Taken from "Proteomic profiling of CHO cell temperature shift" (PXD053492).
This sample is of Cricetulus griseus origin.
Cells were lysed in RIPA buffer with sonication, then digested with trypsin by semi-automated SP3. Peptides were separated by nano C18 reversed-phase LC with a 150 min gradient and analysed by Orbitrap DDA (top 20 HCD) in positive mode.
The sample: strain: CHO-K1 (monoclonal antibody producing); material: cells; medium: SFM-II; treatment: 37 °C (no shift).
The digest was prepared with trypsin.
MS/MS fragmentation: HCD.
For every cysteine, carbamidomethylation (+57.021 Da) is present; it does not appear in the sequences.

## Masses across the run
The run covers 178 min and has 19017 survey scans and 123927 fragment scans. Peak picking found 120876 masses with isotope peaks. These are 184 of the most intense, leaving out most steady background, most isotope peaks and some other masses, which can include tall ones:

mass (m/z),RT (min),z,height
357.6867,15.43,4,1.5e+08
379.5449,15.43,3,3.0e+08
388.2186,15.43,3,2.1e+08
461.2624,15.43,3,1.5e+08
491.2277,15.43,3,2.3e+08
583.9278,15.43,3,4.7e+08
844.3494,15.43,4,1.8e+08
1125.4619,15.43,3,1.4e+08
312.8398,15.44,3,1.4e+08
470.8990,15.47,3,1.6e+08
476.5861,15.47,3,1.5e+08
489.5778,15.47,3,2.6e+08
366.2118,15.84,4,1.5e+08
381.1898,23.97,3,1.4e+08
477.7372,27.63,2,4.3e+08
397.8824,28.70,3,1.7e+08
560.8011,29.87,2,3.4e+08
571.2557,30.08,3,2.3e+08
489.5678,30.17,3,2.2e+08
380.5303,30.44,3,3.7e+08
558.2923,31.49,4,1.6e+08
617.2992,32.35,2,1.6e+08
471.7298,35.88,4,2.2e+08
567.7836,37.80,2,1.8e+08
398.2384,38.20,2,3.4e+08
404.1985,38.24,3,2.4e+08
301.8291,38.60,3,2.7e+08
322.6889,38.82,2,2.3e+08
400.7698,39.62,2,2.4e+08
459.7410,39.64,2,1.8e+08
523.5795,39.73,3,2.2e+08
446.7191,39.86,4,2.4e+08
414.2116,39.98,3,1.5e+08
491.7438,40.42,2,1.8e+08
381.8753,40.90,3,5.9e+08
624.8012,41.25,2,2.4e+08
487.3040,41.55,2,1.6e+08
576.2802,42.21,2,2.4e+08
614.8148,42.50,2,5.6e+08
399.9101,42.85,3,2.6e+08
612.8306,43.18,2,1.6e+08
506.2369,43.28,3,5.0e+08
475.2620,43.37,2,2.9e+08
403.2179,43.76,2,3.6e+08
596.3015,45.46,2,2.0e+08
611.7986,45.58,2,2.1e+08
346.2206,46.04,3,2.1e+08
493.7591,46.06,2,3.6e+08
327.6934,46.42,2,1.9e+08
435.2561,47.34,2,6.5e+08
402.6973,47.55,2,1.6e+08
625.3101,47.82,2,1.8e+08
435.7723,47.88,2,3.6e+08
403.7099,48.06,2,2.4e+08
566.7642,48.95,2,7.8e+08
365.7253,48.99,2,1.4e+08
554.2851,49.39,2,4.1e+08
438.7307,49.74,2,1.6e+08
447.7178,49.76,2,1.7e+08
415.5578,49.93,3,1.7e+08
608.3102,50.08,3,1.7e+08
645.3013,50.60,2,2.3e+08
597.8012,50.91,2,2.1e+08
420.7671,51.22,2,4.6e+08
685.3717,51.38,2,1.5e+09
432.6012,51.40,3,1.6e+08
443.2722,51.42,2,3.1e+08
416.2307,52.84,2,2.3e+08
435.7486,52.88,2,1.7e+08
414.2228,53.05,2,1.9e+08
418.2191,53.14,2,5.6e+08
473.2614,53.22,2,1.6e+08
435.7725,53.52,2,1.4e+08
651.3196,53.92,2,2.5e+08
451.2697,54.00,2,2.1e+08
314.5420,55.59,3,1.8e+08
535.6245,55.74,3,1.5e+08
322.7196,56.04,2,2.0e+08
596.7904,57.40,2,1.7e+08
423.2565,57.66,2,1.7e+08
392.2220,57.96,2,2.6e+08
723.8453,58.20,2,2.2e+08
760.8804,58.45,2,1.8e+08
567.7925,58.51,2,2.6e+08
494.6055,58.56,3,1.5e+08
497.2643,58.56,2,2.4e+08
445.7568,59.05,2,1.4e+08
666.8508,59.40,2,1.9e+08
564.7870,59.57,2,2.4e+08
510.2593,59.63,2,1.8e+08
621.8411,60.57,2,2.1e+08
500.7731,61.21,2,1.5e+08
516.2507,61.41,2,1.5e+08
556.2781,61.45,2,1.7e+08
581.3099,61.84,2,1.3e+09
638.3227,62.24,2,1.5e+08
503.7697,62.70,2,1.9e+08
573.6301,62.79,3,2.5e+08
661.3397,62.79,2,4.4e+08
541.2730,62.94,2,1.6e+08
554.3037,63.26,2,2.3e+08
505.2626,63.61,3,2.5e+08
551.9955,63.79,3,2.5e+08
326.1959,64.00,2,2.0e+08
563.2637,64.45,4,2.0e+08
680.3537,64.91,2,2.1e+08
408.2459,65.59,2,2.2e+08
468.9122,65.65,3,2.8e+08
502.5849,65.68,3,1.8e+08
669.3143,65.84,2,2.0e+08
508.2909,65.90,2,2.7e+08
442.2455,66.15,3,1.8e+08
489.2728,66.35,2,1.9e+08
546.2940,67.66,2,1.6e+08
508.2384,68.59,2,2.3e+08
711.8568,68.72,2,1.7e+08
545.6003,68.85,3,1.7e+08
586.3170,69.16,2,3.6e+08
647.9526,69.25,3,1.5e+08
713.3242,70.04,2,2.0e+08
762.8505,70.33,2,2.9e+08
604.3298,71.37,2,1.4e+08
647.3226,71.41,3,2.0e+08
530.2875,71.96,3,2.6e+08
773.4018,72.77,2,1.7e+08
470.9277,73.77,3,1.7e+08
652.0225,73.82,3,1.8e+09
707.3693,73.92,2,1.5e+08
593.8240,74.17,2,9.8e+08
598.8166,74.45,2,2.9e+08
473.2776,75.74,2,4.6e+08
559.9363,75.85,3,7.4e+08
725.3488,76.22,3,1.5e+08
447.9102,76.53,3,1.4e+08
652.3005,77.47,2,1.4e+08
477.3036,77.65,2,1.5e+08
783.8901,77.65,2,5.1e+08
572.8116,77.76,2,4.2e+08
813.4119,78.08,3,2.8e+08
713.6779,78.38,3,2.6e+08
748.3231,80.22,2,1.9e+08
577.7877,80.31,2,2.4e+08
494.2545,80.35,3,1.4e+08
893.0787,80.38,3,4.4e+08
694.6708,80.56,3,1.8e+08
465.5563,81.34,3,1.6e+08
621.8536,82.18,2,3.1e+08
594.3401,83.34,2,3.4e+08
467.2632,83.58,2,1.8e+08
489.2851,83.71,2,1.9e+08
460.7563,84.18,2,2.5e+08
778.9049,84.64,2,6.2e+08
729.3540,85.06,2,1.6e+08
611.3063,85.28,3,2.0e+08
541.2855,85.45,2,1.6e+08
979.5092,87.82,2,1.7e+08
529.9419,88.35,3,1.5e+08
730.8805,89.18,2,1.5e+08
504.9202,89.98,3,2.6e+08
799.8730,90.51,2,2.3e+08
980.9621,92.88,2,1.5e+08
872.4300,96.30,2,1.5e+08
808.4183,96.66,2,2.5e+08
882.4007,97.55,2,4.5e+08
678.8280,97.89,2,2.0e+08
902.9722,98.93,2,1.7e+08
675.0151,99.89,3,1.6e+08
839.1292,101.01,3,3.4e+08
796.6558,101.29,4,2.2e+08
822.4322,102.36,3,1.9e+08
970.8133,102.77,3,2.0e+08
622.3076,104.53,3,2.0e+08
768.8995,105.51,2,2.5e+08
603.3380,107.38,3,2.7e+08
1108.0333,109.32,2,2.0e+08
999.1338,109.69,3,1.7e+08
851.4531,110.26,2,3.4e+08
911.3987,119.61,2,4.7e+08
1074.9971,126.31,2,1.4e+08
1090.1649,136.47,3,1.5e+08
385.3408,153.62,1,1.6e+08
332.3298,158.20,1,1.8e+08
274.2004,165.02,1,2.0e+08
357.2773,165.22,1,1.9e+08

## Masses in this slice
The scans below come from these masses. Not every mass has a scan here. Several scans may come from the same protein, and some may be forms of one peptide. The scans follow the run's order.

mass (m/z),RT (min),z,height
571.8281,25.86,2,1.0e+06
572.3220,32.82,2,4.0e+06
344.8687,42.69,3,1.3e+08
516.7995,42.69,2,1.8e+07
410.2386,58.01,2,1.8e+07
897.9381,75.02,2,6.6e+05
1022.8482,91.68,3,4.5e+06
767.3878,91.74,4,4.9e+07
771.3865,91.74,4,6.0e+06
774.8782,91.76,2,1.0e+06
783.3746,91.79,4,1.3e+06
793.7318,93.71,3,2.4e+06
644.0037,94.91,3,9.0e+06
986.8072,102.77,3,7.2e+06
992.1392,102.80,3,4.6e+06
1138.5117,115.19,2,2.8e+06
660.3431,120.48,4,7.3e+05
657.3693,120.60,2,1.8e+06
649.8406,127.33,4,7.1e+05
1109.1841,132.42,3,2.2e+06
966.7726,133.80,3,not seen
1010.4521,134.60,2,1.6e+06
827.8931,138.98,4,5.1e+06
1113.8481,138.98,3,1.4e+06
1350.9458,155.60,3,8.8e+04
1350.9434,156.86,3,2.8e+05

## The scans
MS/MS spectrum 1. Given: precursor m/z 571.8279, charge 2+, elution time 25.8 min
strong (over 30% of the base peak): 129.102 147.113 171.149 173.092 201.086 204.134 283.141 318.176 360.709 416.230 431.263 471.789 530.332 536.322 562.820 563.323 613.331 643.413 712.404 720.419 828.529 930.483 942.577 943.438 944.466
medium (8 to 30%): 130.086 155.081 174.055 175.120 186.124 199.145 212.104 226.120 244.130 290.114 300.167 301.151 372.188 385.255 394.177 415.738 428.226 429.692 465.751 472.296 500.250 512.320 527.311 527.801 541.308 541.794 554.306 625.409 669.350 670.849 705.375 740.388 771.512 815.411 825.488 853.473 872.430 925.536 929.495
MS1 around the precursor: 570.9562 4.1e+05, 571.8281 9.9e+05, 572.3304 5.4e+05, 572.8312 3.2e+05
Fragment annotation: y1 147.11; y2 204.13; y3 318.18; y4 431.26; y5 530.33; y6 643.41; y7 771.51; y8 828.53; y9 942.58; y9++ 471.79; y10++ 536.32; b2 201.09; b5 500.25; b6 613.33; b7 712.40; b8 825.49; y1-H2O 129.10; y1-NH3 130.09; y2-H2O 186.12; y3-H2O 300.17; y3-NH3 301.15; y9-NH3 925.54; y10-H2O++ 527.31; y10-NH3++ 527.80; a2 173.09; p-H2O++ 562.82; p-NH3++ 563.32
Best candidate: AENGKLVINGK (prob. 0.70); alternatively AENGKIVLNGK (prob. 0.30)
Leucine and isoleucine cannot be told apart here.

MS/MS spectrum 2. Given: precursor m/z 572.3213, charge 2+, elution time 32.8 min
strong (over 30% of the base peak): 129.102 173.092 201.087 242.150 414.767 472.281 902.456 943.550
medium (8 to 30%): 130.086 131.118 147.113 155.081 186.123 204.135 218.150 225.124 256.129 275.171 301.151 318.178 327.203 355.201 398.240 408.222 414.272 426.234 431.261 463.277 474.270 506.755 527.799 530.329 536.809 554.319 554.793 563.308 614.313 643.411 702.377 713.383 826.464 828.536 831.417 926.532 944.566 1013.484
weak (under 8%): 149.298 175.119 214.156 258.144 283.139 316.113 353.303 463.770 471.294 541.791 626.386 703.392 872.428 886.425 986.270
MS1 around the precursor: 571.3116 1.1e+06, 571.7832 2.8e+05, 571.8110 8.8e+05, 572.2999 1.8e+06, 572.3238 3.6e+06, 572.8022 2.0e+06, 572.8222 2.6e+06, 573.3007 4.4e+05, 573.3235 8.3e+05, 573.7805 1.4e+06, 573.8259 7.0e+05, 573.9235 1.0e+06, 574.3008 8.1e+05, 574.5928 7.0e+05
Fragment annotation: y1 147.11; y2 204.14; y3 318.18; y4 431.26; y5 530.33; y6 643.41; y8 828.54; y8++ 414.77; y9 943.55; y9++ 472.28; y10++ 536.81; b2 201.09; b3 316.11; b6 614.31; b7 713.38; b8 826.46; y1-H2O 129.10; y1-NH3 130.09; y2-H2O 186.12; y3-NH3 301.15; y6-NH3 626.39; y9-NH3 926.53; y9-NH3++ 463.77; y10-H2O++ 527.80; a2 173.09; p-H2O++ 563.31; VIN internal 327.20
Best candidate: AEN(+0.98)GKLVINGK (prob. 0.50); alternatively AEN(+0.98)GKIVLNGK (prob. 0.50)
Leucine and isoleucine cannot be told apart here.

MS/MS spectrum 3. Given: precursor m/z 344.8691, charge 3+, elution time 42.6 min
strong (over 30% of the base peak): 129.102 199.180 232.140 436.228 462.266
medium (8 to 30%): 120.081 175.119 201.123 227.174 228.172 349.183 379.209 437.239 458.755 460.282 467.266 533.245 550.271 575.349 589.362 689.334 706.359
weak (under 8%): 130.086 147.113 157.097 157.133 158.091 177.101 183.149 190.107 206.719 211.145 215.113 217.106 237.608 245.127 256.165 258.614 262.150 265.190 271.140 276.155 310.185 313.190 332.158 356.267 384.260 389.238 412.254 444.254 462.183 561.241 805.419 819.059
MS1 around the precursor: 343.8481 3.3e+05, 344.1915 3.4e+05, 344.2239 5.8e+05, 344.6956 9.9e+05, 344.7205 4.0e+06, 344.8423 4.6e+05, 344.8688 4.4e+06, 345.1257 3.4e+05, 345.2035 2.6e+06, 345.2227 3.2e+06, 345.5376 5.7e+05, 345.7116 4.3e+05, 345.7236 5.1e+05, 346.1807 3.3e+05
Fragment annotation: y1 175.12; y2 232.14; y3 379.21; y3++ 190.11; y4 436.23; y5 550.27; y7 706.36; y9++ 467.27; b2 228.17; b4 384.26; y1-NH3 158.09; y2-NH3 215.11; y5-NH3 533.25; y7-NH3 689.33; y9-NH3++ 458.76; b2-NH3 211.15; a4 356.27; VGV internal 256.17; GVN internal 271.14; immonium F 120.08
Best candidate: VKVGVNGFGR (prob. 0.99)

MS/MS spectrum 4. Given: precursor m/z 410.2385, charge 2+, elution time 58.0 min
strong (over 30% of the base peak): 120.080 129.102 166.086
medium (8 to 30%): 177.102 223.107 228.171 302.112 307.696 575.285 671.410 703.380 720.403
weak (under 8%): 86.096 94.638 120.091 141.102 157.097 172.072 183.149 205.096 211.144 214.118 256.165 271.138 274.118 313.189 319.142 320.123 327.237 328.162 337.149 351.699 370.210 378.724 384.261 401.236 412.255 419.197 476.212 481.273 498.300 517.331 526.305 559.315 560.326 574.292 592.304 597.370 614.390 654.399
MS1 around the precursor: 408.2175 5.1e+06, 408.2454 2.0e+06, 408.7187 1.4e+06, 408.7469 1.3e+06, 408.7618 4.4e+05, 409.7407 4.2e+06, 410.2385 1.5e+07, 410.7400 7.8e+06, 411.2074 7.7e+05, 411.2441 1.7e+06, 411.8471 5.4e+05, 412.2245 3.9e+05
Compared with scan 3, this peptide measures about 213.12 Da lighter. Shared peaks include that scan's b2 and b4. Shifted by that mass: scan 3's y3 to 166.09 (y1 here), y4 to 223.11 (y2 here), y5 to 337.15 (y3 here).
Fragment annotation: y1 166.09; y2 223.11; y3 337.15; y6 592.30; y7 720.40; b2 228.17; b3 327.24; b4 384.26; b6 597.37; b7 654.40; y2-H2O 205.10; y3-H2O 319.14; y3-NH3 320.12; y4-NH3 419.20; y5-NH3 476.21; y6-NH3 575.29; y7-NH3 703.38; b2-NH3 211.14; p-H2O++ 401.24; VG-CO internal 129.10; VG internal 157.10; NG internal 172.07; VN internal 214.12; VGV internal 256.17; GVN internal 271.14; GVNG internal 328.16; VGVN internal 370.21; immonium F 120.08
Best candidate: VKVGVNGF (prob. 0.99)

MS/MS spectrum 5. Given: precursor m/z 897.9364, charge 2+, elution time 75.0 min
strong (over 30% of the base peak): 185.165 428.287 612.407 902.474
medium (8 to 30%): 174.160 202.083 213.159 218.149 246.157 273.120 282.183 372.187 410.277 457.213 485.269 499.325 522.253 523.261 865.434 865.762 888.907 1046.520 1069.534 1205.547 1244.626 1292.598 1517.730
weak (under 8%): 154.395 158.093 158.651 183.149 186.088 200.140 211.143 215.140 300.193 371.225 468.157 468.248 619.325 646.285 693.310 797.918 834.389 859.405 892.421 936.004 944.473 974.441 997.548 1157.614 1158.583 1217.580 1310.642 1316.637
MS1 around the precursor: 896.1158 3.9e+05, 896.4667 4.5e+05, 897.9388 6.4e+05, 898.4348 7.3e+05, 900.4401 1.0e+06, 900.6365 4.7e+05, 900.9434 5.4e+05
Fragment annotation: y2 218.15; y4 428.29; y5 499.33; b2 213.16; b3 300.19; b5 485.27; y2-H2O 200.14; y4-H2O 410.28; y10-NH3++ 523.26; y11-NH3 1205.55; y12-H2O++ 646.29; b3-H2O 282.18; b5-NH3 468.25; a2 185.17; p-NH3++ 888.91; SNA internal 273.12; VSNA internal 372.19
Best candidate: IVSNASCTTNCSAPLAK picked at isotope +1 (prob. 0.80)

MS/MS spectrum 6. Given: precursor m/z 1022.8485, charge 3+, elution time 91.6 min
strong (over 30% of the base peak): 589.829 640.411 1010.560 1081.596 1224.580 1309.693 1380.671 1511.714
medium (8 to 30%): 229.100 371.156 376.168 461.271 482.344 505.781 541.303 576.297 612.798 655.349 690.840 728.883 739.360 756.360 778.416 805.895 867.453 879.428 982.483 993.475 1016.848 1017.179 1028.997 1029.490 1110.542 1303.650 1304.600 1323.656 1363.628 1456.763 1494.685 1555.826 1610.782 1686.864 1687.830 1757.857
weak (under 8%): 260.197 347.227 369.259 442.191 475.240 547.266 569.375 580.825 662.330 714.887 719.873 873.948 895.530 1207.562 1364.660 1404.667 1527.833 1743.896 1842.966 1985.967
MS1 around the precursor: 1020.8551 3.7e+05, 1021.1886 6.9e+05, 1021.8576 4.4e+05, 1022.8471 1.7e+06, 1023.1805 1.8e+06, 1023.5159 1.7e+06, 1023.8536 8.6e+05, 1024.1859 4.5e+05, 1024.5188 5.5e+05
Fragment annotation: y2 260.20; y3 347.23; y4 461.27; y5 576.30; y6 739.36; y7 867.45; y8 982.48; y9 1110.54; y10 1224.58; y10++ 612.80; y11 1323.66; y11++ 662.33; y12 1380.67; y12++ 690.84; y13 1511.71; y13++ 756.36; y14 1610.78; y14++ 805.90; y15 1757.86; y15++ 879.43; y17++ 993.48; y18++ 1029.00; b3 369.26; b4 482.34; b5 569.38; b6 640.41; b9 895.53; b10 1010.56; b10++ 505.78; b11 1081.60; b11++ 541.30; b12++ 589.83; b13 1309.69; b13++ 655.35; b14 1456.76; b14++ 728.88; b15 1555.83; b15++ 778.42; b16 1686.86; b17 1743.90; b18 1842.97; b24++ 1303.65; y9-NH3++ 547.27; y10-NH3 1207.56; y13-NH3 1494.69; b12-H2O++ 580.83; b14-H2O++ 719.87; a15 1527.83; p-H2O+++ 1016.85; p-NH3+++ 1017.18; PM internal 229.10; PSAD internal 371.16; PMF internal 376.17; PSADA internal 442.19; PMFV internal 475.24; y18++ M+1 1029.49
Best candidate: RVIISAPSADAPMFVMGVNQDKYDNSLK (prob. 0.99)

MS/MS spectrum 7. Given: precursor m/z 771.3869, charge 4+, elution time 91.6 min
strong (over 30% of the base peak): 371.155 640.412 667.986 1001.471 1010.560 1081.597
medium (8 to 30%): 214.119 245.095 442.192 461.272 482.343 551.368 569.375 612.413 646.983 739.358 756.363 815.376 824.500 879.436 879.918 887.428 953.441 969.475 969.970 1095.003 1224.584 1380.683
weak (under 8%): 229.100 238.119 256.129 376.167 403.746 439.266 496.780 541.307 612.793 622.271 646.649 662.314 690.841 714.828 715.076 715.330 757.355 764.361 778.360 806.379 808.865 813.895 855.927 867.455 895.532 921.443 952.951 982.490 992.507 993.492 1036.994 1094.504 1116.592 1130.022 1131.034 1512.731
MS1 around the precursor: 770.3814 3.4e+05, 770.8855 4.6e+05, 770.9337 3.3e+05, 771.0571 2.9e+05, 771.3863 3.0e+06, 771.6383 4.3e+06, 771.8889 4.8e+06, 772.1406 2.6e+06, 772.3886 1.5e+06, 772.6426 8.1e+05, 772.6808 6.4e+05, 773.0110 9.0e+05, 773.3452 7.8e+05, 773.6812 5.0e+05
Relative to scan 6, this peptide measures about 15.99 Da heavier. Shared peaks include that scan's y4, y6, y7, y8, y10, y10++, y12 and y12++. Moved by the same mass, divided by the ion's charge: scan 6's y13++ to 764.36, y14++ to 813.90, y15++ to 887.43, y17++ to 1001.47, y18++ to 1036.99.
Fragment annotation: y4 461.27; y6 739.36; y7 867.46; y8 982.49; y10 1224.58; y10++ 612.79; y12 1380.68; y12++ 690.84; y13++ 764.36; y14++ 813.90; y15++ 887.43; y16++ 952.95; y17++ 1001.47; y17+++ 667.99; y18++ 1036.99; y19++ 1094.50; y20++ 1130.02; b4 482.34; b5 569.38; b6 640.41; b8 824.50; b9 895.53; b10 1010.56; b11 1081.60; b11++ 541.31; y17-CH4SO++ 969.48; b5-H2O 551.37; b8-H2O++ 403.75; b9-H2O++ 439.27; b10-H2O++ 496.78; VN internal 214.12; PM internal 229.10; SAP-H2O internal 238.12; SAP internal 256.13; PSAD internal 371.16; PMF internal 376.17; PSADA internal 442.19; PMFVM(+15.99) internal 622.27; y17-CH4SO++ M+1 969.97; y19++ M+1 1095.00
Best candidate: RVIISAPSADAPMFVM(+15.99)GVNQDKYDNSLK (prob. 0.98)

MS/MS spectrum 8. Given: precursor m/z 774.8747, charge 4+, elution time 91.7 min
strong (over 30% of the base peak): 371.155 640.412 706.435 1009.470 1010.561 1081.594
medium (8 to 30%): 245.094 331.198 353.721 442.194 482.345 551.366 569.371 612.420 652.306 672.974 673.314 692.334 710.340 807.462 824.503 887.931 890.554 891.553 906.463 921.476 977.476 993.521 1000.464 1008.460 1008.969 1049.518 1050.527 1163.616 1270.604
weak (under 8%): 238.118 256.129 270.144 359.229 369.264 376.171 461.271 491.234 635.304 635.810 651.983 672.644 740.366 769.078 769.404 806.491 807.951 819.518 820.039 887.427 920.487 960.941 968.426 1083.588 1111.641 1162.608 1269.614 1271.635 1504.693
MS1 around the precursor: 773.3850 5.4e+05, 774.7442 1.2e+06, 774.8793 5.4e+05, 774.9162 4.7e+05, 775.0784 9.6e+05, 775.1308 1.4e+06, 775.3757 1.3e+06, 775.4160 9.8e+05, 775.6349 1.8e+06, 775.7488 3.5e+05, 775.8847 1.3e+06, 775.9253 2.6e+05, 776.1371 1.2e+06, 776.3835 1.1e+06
Fragment annotation: none
Best candidate: no peptide assigned

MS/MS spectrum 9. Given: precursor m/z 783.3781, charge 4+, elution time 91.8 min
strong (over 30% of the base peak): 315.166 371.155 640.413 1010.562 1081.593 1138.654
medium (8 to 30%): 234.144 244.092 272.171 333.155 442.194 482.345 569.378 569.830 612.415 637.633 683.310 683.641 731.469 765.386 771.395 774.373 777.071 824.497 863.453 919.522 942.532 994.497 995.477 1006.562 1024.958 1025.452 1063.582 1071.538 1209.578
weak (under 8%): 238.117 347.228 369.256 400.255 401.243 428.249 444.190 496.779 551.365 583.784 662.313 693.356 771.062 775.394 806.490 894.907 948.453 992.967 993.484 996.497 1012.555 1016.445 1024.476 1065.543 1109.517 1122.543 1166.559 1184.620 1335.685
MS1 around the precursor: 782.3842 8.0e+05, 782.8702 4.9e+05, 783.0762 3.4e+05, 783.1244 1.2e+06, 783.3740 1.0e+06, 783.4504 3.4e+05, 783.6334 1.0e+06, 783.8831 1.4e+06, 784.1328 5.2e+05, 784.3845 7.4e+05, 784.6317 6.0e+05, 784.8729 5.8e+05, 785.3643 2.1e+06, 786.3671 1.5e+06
Fragment annotation: y3 347.23; y17++ 1025.45; b3 369.26; b4 482.35; b5 569.38; b6 640.41; b8 824.50; b10 1010.56; b11 1081.59; b27+++ 995.48; y17-H2O++ 1016.45; b5-H2O 551.37; b8-H2O 806.49; b10-H2O++ 496.78; b11-H2O 1063.58; a6 612.42; NSL internal 315.17; PSAD internal 371.16; PSADA internal 442.19
Best candidate: RVIISAPSADAPMFVM(+15.99)GM(+15.99)NQDKYDNSLK (prob. 0.40); alternatively RVIISAPSADAPM(+15.99)FVMGM(+15.99)NQDKYDNSLK (prob. 0.25); alternatively RVIISAPSADAPM(+15.99)FVM(+15.99)GMNQDKYDNSLK (prob. 0.20)
Localization is not certain.

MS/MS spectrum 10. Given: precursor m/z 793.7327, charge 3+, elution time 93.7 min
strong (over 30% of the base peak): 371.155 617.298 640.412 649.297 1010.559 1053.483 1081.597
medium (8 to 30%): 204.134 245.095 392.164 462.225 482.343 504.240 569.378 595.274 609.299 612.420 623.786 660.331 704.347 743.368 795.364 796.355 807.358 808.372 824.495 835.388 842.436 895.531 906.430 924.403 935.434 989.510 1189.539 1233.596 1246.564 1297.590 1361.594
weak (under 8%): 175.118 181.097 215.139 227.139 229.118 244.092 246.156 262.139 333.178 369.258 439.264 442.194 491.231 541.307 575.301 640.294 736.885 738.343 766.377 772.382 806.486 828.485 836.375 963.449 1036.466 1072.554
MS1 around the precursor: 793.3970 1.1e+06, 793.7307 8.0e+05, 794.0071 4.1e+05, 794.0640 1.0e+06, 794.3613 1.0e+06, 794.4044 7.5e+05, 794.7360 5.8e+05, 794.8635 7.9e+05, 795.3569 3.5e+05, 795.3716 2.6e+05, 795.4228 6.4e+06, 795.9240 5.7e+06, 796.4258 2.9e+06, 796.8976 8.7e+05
Fragment annotation: y2 262.14; y4 504.24; y11++ 649.30; b3 369.26; b4 482.34; b5 569.38; b6 640.41; b8 824.50; b9 895.53; b10 1010.56; b11 1081.60; b11++ 541.31; y20-NH3++ 1053.48; b8-H2O 806.49; b9-H2O++ 439.26; a6 612.42; QD internal 244.09; PSAD internal 371.16; PSADA internal 442.19
Best candidate: RVIISAPSADAPMFVMGMNQDK picked at isotope +1 (prob. 0.90)

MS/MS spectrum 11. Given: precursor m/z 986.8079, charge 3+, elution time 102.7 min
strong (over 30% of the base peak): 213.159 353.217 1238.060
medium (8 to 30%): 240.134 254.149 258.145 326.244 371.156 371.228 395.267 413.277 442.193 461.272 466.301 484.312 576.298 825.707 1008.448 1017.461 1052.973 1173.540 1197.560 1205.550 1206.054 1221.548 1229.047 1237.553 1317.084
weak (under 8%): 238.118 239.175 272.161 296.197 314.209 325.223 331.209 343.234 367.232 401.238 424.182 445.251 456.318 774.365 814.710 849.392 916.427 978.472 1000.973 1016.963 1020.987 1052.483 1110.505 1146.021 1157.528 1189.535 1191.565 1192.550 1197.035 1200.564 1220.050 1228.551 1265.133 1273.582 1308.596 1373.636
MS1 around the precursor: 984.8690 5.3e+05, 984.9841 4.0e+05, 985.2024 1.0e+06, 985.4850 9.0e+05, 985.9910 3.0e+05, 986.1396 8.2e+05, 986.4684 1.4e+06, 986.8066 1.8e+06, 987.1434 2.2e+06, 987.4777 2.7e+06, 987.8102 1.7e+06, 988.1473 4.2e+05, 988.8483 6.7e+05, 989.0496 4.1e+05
Fragment annotation: y4 461.27; y5 576.30; y17++ 1017.46; y18++ 1052.97; y19++ 1110.51; y20++ 1146.02; y21++ 1189.54; y22++ 1238.06; y23++ 1273.58; y24++ 1317.08; y25++ 1373.64; b2 213.16; b3 326.24; b4 413.28; b5 484.31; y17-H2O++ 1008.45; y18-CH4SO++ 1020.99; y21-CH4SO++ 1157.53; y22-CH4SO++ 1206.05; y22-H2O++ 1229.05; y24-NH3++ 1308.60; b4-H2O 395.27; b5-H2O 466.30; a5 456.32; ISA-H2O internal 254.15; ISA internal 272.16; IIS-H2O internal 296.20; IIS internal 314.21; PSAD internal 371.16; PSADA internal 442.19
Best candidate: VIISAPSADAPMFVM(+15.99)GMNQDKYDNSLK (prob. 0.35); alternatively VIISAPSADAPMFVMGM(+15.99)NQDKYDNSLK (prob. 0.35); alternatively VIISAPSADAPM(+15.99)FVMGMNQDKYDNSLK (prob. 0.20)
Localization is not certain.

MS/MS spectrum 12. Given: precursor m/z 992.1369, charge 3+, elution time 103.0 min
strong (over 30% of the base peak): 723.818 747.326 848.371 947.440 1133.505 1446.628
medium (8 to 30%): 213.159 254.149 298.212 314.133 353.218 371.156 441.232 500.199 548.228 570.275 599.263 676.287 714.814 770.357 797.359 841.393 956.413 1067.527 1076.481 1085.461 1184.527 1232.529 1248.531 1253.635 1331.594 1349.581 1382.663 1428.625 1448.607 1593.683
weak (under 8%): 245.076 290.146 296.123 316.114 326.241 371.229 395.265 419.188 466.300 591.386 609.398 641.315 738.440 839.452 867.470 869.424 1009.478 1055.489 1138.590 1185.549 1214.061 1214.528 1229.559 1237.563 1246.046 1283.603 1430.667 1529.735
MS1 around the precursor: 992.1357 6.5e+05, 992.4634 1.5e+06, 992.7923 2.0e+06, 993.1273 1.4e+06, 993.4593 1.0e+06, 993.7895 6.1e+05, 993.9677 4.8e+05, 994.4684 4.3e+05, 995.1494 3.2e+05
Fragment annotation: y7 867.47; y12 1428.63; y12++ 714.81; y22++ 1246.05; b2 213.16; b3 326.24; b4-H2O 395.27; b5-H2O 466.30; b25-NH3++ 1349.58
Best candidate: VIISAPSADAPMFVM(+15.99)GM(+15.99)NQDKYDNSLK (prob. 0.30); alternatively VIISAPSADAPM(+15.99)FVMGM(+15.99)NQDKYDNSLK (prob. 0.25)
Localization is not certain.
Further peaks fit a co-eluting peptide: VVVPTIEEAEADEFPTDGEVTAQEEDR, 3+, precursor 992.46. Ions: y2 290.15; b3 298.21; y3 419.19; y4 548.23; b6 609.40; y5 676.29; b7 738.44; y6 747.33; y7 848.37; y8 947.44; y9 1076.48; y10 1133.51; b11 1138.59; y11 1248.53; b13 1382.66; y13 1446.63; b14 1529.74; y14 1593.68

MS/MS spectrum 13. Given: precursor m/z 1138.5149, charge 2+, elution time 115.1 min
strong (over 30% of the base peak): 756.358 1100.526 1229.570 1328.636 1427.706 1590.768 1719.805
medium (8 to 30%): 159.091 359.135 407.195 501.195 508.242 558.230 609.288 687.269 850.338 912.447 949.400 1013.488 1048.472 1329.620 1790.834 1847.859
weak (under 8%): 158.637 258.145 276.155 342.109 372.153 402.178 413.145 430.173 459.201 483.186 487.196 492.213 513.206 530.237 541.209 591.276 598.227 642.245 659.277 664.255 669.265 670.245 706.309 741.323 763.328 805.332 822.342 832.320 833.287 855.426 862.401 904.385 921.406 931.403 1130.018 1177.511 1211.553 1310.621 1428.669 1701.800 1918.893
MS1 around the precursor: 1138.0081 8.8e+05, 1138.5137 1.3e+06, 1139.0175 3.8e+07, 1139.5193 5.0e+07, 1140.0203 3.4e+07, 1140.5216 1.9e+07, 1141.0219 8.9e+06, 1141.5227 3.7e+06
Fragment annotation: b3 359.14; b4 430.17; b5 487.20; b6 558.23; b7 687.27; b8 850.34; b9 949.40; b10 1048.47; b11 1177.51; y3-NH3 258.15; y6-NH3 591.28; y12-NH3 1211.55; y13-NH3 1310.62; y16-NH3 1701.80; b7-H2O 669.27; b8-H2O 832.32; b9-H2O 931.40; a4 402.18; a5 459.20; a6 530.24; a7 659.28; a8 822.34; a9 921.41; p-NH3++ 1130.02; immonium W 159.09
Best candidate: WGDAGAEYVVESTGVFTTMGKA (prob. 0.90)

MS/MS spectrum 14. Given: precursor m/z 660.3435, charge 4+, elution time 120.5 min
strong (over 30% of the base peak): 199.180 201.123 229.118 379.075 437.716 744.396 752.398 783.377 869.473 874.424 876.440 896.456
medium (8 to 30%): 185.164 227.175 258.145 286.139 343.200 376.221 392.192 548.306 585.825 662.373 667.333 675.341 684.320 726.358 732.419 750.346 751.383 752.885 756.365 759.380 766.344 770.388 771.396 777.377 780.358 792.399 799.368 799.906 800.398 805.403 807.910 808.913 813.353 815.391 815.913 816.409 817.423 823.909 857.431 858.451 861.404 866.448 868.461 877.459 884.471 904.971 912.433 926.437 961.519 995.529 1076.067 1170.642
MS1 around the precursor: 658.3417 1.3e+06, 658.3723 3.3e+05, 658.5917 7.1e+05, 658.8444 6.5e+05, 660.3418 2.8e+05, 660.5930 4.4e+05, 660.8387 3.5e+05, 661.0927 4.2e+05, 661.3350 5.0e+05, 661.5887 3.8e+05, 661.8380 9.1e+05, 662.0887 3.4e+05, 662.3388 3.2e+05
Fragment annotation: y3 376.22; y5 548.31; y7 732.42; b6 726.36; b7 783.38; b7++ 392.19; b8 896.46; b9 995.53; y2-NH3 258.15; b7-NH3 766.34; a2 185.16; a8 868.46
Best candidate: VIHDNFGIVEGLM(+15.99)TTVYAITATQK picked at isotope +1 (prob. 0.90)

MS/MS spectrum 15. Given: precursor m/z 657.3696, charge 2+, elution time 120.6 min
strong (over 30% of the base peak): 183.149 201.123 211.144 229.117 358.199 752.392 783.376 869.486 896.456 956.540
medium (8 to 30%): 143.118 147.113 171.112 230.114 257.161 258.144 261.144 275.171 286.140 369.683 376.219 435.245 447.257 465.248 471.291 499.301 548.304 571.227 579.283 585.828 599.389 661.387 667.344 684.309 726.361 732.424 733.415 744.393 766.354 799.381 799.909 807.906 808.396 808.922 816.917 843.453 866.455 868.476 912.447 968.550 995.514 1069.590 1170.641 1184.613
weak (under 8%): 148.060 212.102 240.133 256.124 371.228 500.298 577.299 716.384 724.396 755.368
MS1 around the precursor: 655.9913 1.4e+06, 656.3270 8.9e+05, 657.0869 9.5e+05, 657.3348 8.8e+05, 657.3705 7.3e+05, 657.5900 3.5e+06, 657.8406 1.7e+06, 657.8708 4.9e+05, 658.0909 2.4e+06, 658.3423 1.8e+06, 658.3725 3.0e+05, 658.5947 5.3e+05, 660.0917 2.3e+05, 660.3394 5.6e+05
Fragment annotation: y1 147.11; y2 275.17; y3 376.22; y4 447.26; y5 548.30; y6 661.39; y7 732.42; y8 869.49; y8++ 435.25; y9 968.55; y10 1069.59; y2-H2O 257.16; y2-NH3 258.14; y7-NH3++ 358.20
Best candidate: MITVHAITATQK (prob. 0.90)

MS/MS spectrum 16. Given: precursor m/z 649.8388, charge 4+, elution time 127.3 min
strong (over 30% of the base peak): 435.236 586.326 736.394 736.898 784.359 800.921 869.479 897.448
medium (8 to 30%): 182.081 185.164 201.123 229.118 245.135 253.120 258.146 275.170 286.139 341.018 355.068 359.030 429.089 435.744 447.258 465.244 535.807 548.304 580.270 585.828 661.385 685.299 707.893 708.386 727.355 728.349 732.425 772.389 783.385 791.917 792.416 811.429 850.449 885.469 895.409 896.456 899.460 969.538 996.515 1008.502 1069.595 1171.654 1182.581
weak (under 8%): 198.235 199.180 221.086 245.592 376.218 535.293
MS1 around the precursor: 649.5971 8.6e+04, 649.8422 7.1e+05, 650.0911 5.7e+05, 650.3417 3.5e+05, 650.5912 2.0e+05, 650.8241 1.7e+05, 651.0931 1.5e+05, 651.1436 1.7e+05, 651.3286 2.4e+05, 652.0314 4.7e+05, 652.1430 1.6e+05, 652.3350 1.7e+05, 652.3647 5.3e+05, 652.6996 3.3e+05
Fragment annotation: y2 275.17; y3 376.22; y4 447.26; y5 548.30; y6 661.39; y7 732.43; y8 869.48; y10 1069.60; y10++ 535.29; y11++ 585.83; y13++ 707.89; y14++ 736.39; y15++ 800.92; y16++ 850.45; b4 465.24; b7 783.39; y2-NH3 258.15; y15-H2O++ 791.92; y15-NH3++ 792.42; a2 185.16; VEG internal 286.14; y11++ M+1 586.33; y14++ M+1 736.90
Best candidate: VIHDNFGNVEGLMTTVHAITATQK (prob. 0.65); alternatively VIHDNFGIVEGLMTTVHAITATQK picked at isotope +1 (prob. 0.20)
More than one sequence is compatible with the scan.

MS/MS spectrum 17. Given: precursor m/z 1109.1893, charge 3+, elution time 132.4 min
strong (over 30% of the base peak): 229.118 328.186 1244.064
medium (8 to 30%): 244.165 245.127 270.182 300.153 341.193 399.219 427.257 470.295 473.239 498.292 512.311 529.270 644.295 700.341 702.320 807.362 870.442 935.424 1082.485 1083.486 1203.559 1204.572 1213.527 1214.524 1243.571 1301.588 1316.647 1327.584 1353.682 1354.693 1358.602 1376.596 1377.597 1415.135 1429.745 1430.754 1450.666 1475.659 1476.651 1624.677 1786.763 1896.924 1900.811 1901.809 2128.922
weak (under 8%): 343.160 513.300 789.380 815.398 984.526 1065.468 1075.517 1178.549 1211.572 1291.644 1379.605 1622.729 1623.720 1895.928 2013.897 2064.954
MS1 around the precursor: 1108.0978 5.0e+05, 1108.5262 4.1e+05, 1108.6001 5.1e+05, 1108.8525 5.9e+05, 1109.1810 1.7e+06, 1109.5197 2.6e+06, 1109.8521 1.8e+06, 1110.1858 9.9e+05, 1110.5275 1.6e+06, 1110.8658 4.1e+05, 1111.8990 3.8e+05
Fragment annotation: y3 341.19; y5 529.27; y6 644.30; y7 807.36; y8 935.42; y9 1082.49; y10 1213.53; y11 1376.60; y12 1475.66; y13 1622.73; y15 1900.81; y16 2013.90; y17 2128.92; y20++ 1243.57; b2 229.12; b3 328.19; b4 427.26; b5 498.29; y9-NH3 1065.47; y11-H2O 1358.60; a5 470.30; PF internal 245.13; VVA internal 270.18; IND internal 343.16; DPFI internal 473.24; y9 M+1 1083.49; y10 M+1 1214.52; y20++ M+1 1244.06; y11 M+1 1377.60; y12 M+1 1476.65; y13 M+1 1623.72; y15 M+1 1901.81
Best candidate: VEVVAINDPFIDLN(+0.98)YM(+15.99)VYMFQYDSTHGK (prob. 0.65); alternatively VEVVAINDPFIDLNYM(+15.99)VYMFQYDSTHGK picked at isotope +1 (prob. 0.25)
Deamidation and a 13C precursor both add about 1 Da.

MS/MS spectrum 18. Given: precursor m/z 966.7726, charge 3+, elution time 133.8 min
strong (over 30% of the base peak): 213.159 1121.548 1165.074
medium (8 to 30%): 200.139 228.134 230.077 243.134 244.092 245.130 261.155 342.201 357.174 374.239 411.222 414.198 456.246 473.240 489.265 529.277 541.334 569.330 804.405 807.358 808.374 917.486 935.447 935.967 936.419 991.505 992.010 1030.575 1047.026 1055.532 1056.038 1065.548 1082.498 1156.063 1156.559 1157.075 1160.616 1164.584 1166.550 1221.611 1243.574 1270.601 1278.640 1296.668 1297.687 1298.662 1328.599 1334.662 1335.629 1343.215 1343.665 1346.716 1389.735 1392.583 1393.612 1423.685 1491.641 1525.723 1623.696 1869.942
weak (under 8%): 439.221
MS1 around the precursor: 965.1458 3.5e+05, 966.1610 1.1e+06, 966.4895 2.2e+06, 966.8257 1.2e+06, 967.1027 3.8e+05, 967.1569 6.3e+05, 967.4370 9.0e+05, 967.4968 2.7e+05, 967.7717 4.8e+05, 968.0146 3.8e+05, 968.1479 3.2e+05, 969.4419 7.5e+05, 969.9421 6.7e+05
Fragment annotation: y5 529.28; y7 807.36; y9 1082.50; y11 1392.58; y12 1491.64; b4 414.20
Best candidate: AINDPFIDLNYMVYM(+15.99)FQYDSTHGK (prob. 0.90)

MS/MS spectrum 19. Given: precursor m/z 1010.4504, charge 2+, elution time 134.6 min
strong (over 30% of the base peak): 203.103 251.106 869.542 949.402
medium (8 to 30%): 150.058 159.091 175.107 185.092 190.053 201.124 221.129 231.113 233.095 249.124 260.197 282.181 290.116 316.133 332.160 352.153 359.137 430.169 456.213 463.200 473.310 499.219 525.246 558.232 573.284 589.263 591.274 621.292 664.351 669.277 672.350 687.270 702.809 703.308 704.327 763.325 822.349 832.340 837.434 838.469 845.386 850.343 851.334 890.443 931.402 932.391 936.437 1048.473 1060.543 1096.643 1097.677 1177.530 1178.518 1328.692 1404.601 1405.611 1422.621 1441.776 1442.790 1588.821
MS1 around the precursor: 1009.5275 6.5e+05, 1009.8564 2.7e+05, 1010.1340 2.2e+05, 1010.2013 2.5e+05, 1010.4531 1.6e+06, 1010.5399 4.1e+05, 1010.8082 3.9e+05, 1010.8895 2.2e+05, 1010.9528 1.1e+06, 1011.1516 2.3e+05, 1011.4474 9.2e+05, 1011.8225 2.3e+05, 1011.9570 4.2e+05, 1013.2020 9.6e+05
Relative to scan 13, the neutral mass is about 256.13 Da lighter. Recurring here: that scan's b3, b4, b6, b7, b8, b9, b10 and b11.
Fragment annotation: y1 150.06; y2 251.11; y3 352.15; y4 499.22; b3 359.14; b4 430.17; b6 558.23; b7 687.27; b8 850.34; b9 949.40; b10 1048.47; b11 1177.53; b14 1422.62; y2-H2O 233.10; b8-H2O 832.34; b9-H2O 931.40; b14-H2O 1404.60; immonium W 159.09; b14-H2O M+1 1405.61
Best candidate: WGDAGAEYVVESTGVFTTM (prob. 0.99)

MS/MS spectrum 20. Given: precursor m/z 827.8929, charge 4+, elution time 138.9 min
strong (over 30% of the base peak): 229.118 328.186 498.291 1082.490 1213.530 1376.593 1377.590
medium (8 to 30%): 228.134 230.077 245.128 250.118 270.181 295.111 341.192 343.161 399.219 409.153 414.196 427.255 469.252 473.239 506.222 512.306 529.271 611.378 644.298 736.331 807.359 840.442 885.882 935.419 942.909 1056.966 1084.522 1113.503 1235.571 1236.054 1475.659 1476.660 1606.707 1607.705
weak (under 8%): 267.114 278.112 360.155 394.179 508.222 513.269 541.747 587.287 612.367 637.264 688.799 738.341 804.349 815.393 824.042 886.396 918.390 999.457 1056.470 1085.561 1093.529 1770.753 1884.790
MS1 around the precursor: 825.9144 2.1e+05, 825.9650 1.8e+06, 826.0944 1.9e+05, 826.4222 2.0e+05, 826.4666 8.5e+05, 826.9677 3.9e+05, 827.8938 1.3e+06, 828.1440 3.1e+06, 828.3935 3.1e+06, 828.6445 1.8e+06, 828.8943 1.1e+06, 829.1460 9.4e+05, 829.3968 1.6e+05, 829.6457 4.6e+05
Against scan 18, this peptide measures about 410.25 Da heavier. Recurring here: that scan's y5, y7 and y9.
Fragment annotation: y3 341.19; y5 529.27; y6 644.30; y7 807.36; y8 935.42; y9 1082.49; y9++ 541.75; y10 1213.53; y11 1376.59; y11++ 688.80; y12 1475.66; y13 1606.71; y17++ 1056.47; b2 229.12; b3 328.19; b4 427.26; b5 498.29; b6 611.38; b8 840.44; y8-NH3 918.39; IN internal 228.13; ND internal 230.08; PF internal 245.13; NY-CO internal 250.12; YM-CO internal 267.11; VVA internal 270.18; NY internal 278.11; YM internal 295.11; IND internal 343.16; DPF internal 360.16; YMV internal 394.18; NYM internal 409.15; AIND internal 414.20; DPFI internal 473.24; DLNY internal 506.22; NYMV internal 508.22; y11 M+1 1377.59; y12 M+1 1476.66; y13 M+1 1607.71
Best candidate: VEVVAINDPFIDLNYMVYMFQYDSTHGK (prob. 0.95)

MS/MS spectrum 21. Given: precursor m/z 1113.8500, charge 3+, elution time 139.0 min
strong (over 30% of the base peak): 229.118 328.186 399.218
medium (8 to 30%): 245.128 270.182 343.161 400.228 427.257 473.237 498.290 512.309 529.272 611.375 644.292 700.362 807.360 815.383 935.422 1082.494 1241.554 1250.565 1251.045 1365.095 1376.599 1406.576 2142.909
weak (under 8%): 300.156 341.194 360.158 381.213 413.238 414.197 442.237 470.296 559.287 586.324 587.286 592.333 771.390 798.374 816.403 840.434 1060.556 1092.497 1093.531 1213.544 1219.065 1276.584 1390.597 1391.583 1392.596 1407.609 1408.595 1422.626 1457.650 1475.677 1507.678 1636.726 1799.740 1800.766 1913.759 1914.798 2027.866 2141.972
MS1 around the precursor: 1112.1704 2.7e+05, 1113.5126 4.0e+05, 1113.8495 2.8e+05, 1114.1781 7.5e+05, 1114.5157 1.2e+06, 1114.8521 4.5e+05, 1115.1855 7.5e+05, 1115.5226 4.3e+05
Fragment annotation: y3 341.19; y4 442.24; y5 529.27; y6 644.29; y7 807.36; y8 935.42; y9 1082.49; y10 1213.54; y11 1376.60; y15 1914.80; y16 2027.87; y17 2142.91; y20++ 1250.57; y22++ 1365.10; b3 328.19; b4 427.26; b5 498.29; b6 611.38; b8 840.43; y14-H2O 1799.74; y14-NH3 1800.77; y20-H2O++ 1241.55; a5 470.30; DI internal 229.12; PF internal 245.13; IND internal 343.16; DPF internal 360.16; AIND internal 414.20; DPFI internal 473.24; PFIDL internal 586.32
Best candidate: VDIVAINDPFIDLN(-17.03)YMFYMFQYDSTHGK (prob. 0.65)

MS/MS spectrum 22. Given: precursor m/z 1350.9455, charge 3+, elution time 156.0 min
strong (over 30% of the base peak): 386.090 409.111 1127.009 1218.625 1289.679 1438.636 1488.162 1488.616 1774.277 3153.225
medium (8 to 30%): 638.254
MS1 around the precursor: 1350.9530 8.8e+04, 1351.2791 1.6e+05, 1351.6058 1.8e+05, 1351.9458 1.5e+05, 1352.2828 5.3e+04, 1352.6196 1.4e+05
Fragment annotation: y12 1218.63; y13 1289.68; y22++ 1127.01; y27++ 1438.64; y28++ 1488.16; y33++ 1774.28
Best candidate: GILGYTEDQVVSCDFNSDSHSSTFDAGAGIALNDNFVK (prob. 0.55)

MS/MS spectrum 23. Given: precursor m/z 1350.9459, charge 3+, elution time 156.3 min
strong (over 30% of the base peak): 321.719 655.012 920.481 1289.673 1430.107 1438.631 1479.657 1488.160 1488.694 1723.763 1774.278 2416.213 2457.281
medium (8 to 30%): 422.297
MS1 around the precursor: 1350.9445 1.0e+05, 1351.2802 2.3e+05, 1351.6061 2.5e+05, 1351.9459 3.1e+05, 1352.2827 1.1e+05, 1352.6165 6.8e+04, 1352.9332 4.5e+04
Fragment annotation: y8 920.48; y13 1289.67; y27++ 1438.63; y28++ 1488.16; y32++ 1723.76; y33++ 1774.28; y27-NH3++ 1430.11; y28-NH3++ 1479.66
Best candidate: GILGYTEDQVVSCDFNSDSHSSTFDAGAGIALNDNFVK (prob. 0.55)

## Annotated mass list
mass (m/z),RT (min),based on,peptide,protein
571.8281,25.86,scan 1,AENGKLVINGK (I or L uncertain),GAPDH
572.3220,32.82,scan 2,AEN(+0.98)GKLVINGK (I or L uncertain),GAPDH
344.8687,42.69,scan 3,VKVGVNGFGR,GAPDH
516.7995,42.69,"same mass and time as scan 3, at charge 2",VKVGVNGFGR,GAPDH
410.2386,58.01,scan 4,VKVGVNGF,GAPDH
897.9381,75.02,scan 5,IVSNASCTTNCSAPLAK picked at isotope +1 (uncertain),"a variant or close relative of GAPDH, if the peptide is right"
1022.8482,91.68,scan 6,RVIISAPSADAPMFVMGVNQDKYDNSLK,GAPDH
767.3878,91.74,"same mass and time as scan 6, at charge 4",RVIISAPSADAPMFVMGVNQDKYDNSLK,GAPDH
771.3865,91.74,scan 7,RVIISAPSADAPMFVM(+15.99)GVNQDKYDNSLK,GAPDH
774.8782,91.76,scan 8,not assigned,-
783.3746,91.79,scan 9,RVIISAPSADAPMFVM(+15.99)GM(+15.99)NQDKYDNSLK (site uncertain),a variant or close relative of GAPDH
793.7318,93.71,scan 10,RVIISAPSADAPMFVMGMNQDK picked at isotope +1,a variant or close relative of GAPDH
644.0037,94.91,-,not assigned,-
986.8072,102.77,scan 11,VIISAPSADAPMFVM(+15.99)GMNQDKYDNSLK (site uncertain),a variant or close relative of GAPDH
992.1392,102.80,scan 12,VIISAPSADAPMFVM(+15.99)GM(+15.99)NQDKYDNSLK (only a guess),"a variant or close relative of GAPDH, if the peptide is right"
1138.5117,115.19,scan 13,WGDAGAEYVVESTGVFTTMGKA,a variant or close relative of GAPDH
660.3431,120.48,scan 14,VIHDNFGIVEGLM(+15.99)TTVYAITATQK picked at isotope +1,a variant or close relative of GAPDH
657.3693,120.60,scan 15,MITVHAITATQK,a variant or close relative of GAPDH
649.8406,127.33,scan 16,VIHDNFGNVEGLMTTVHAITATQK (uncertain),"a variant or close relative of GAPDH, if the peptide is right"
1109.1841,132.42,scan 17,VEVVAINDPFIDLN(+0.98)YM(+15.99)VYMFQYDSTHGK (uncertain),GAPDH
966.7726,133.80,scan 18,AINDPFIDLNYMVYM(+15.99)FQYDSTHGK,GAPDH
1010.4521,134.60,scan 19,WGDAGAEYVVESTGVFTTM,GAPDH
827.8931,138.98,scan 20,VEVVAINDPFIDLNYMVYMFQYDSTHGK,GAPDH
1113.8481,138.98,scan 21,VDIVAINDPFIDLN(-17.03)YMFYMFQYDSTHGK (uncertain),"a variant or close relative of GAPDH, if the peptide is right"
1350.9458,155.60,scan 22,GILGYTEDQVVSCDFNSDSHSSTFDAGAGIALNDNFVK (uncertain),"GAPDH, if the peptide is right"
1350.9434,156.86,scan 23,GILGYTEDQVVSCDFNSDSHSSTFDAGAGIALNDNFVK (uncertain),"GAPDH, if the peptide is right"

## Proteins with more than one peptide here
- Scans 1, 2, 3, 4, 6, 7, 9, 10, 11, 13, 14, 15, 17, 18, 19 and 20: 13 peptides of Glyceraldehyde-3-phosphate dehydrogenase (GAPDH, P17244) or of its close relatives. Scans 5, 12, 16, 21, 22 and 23 may belong here too.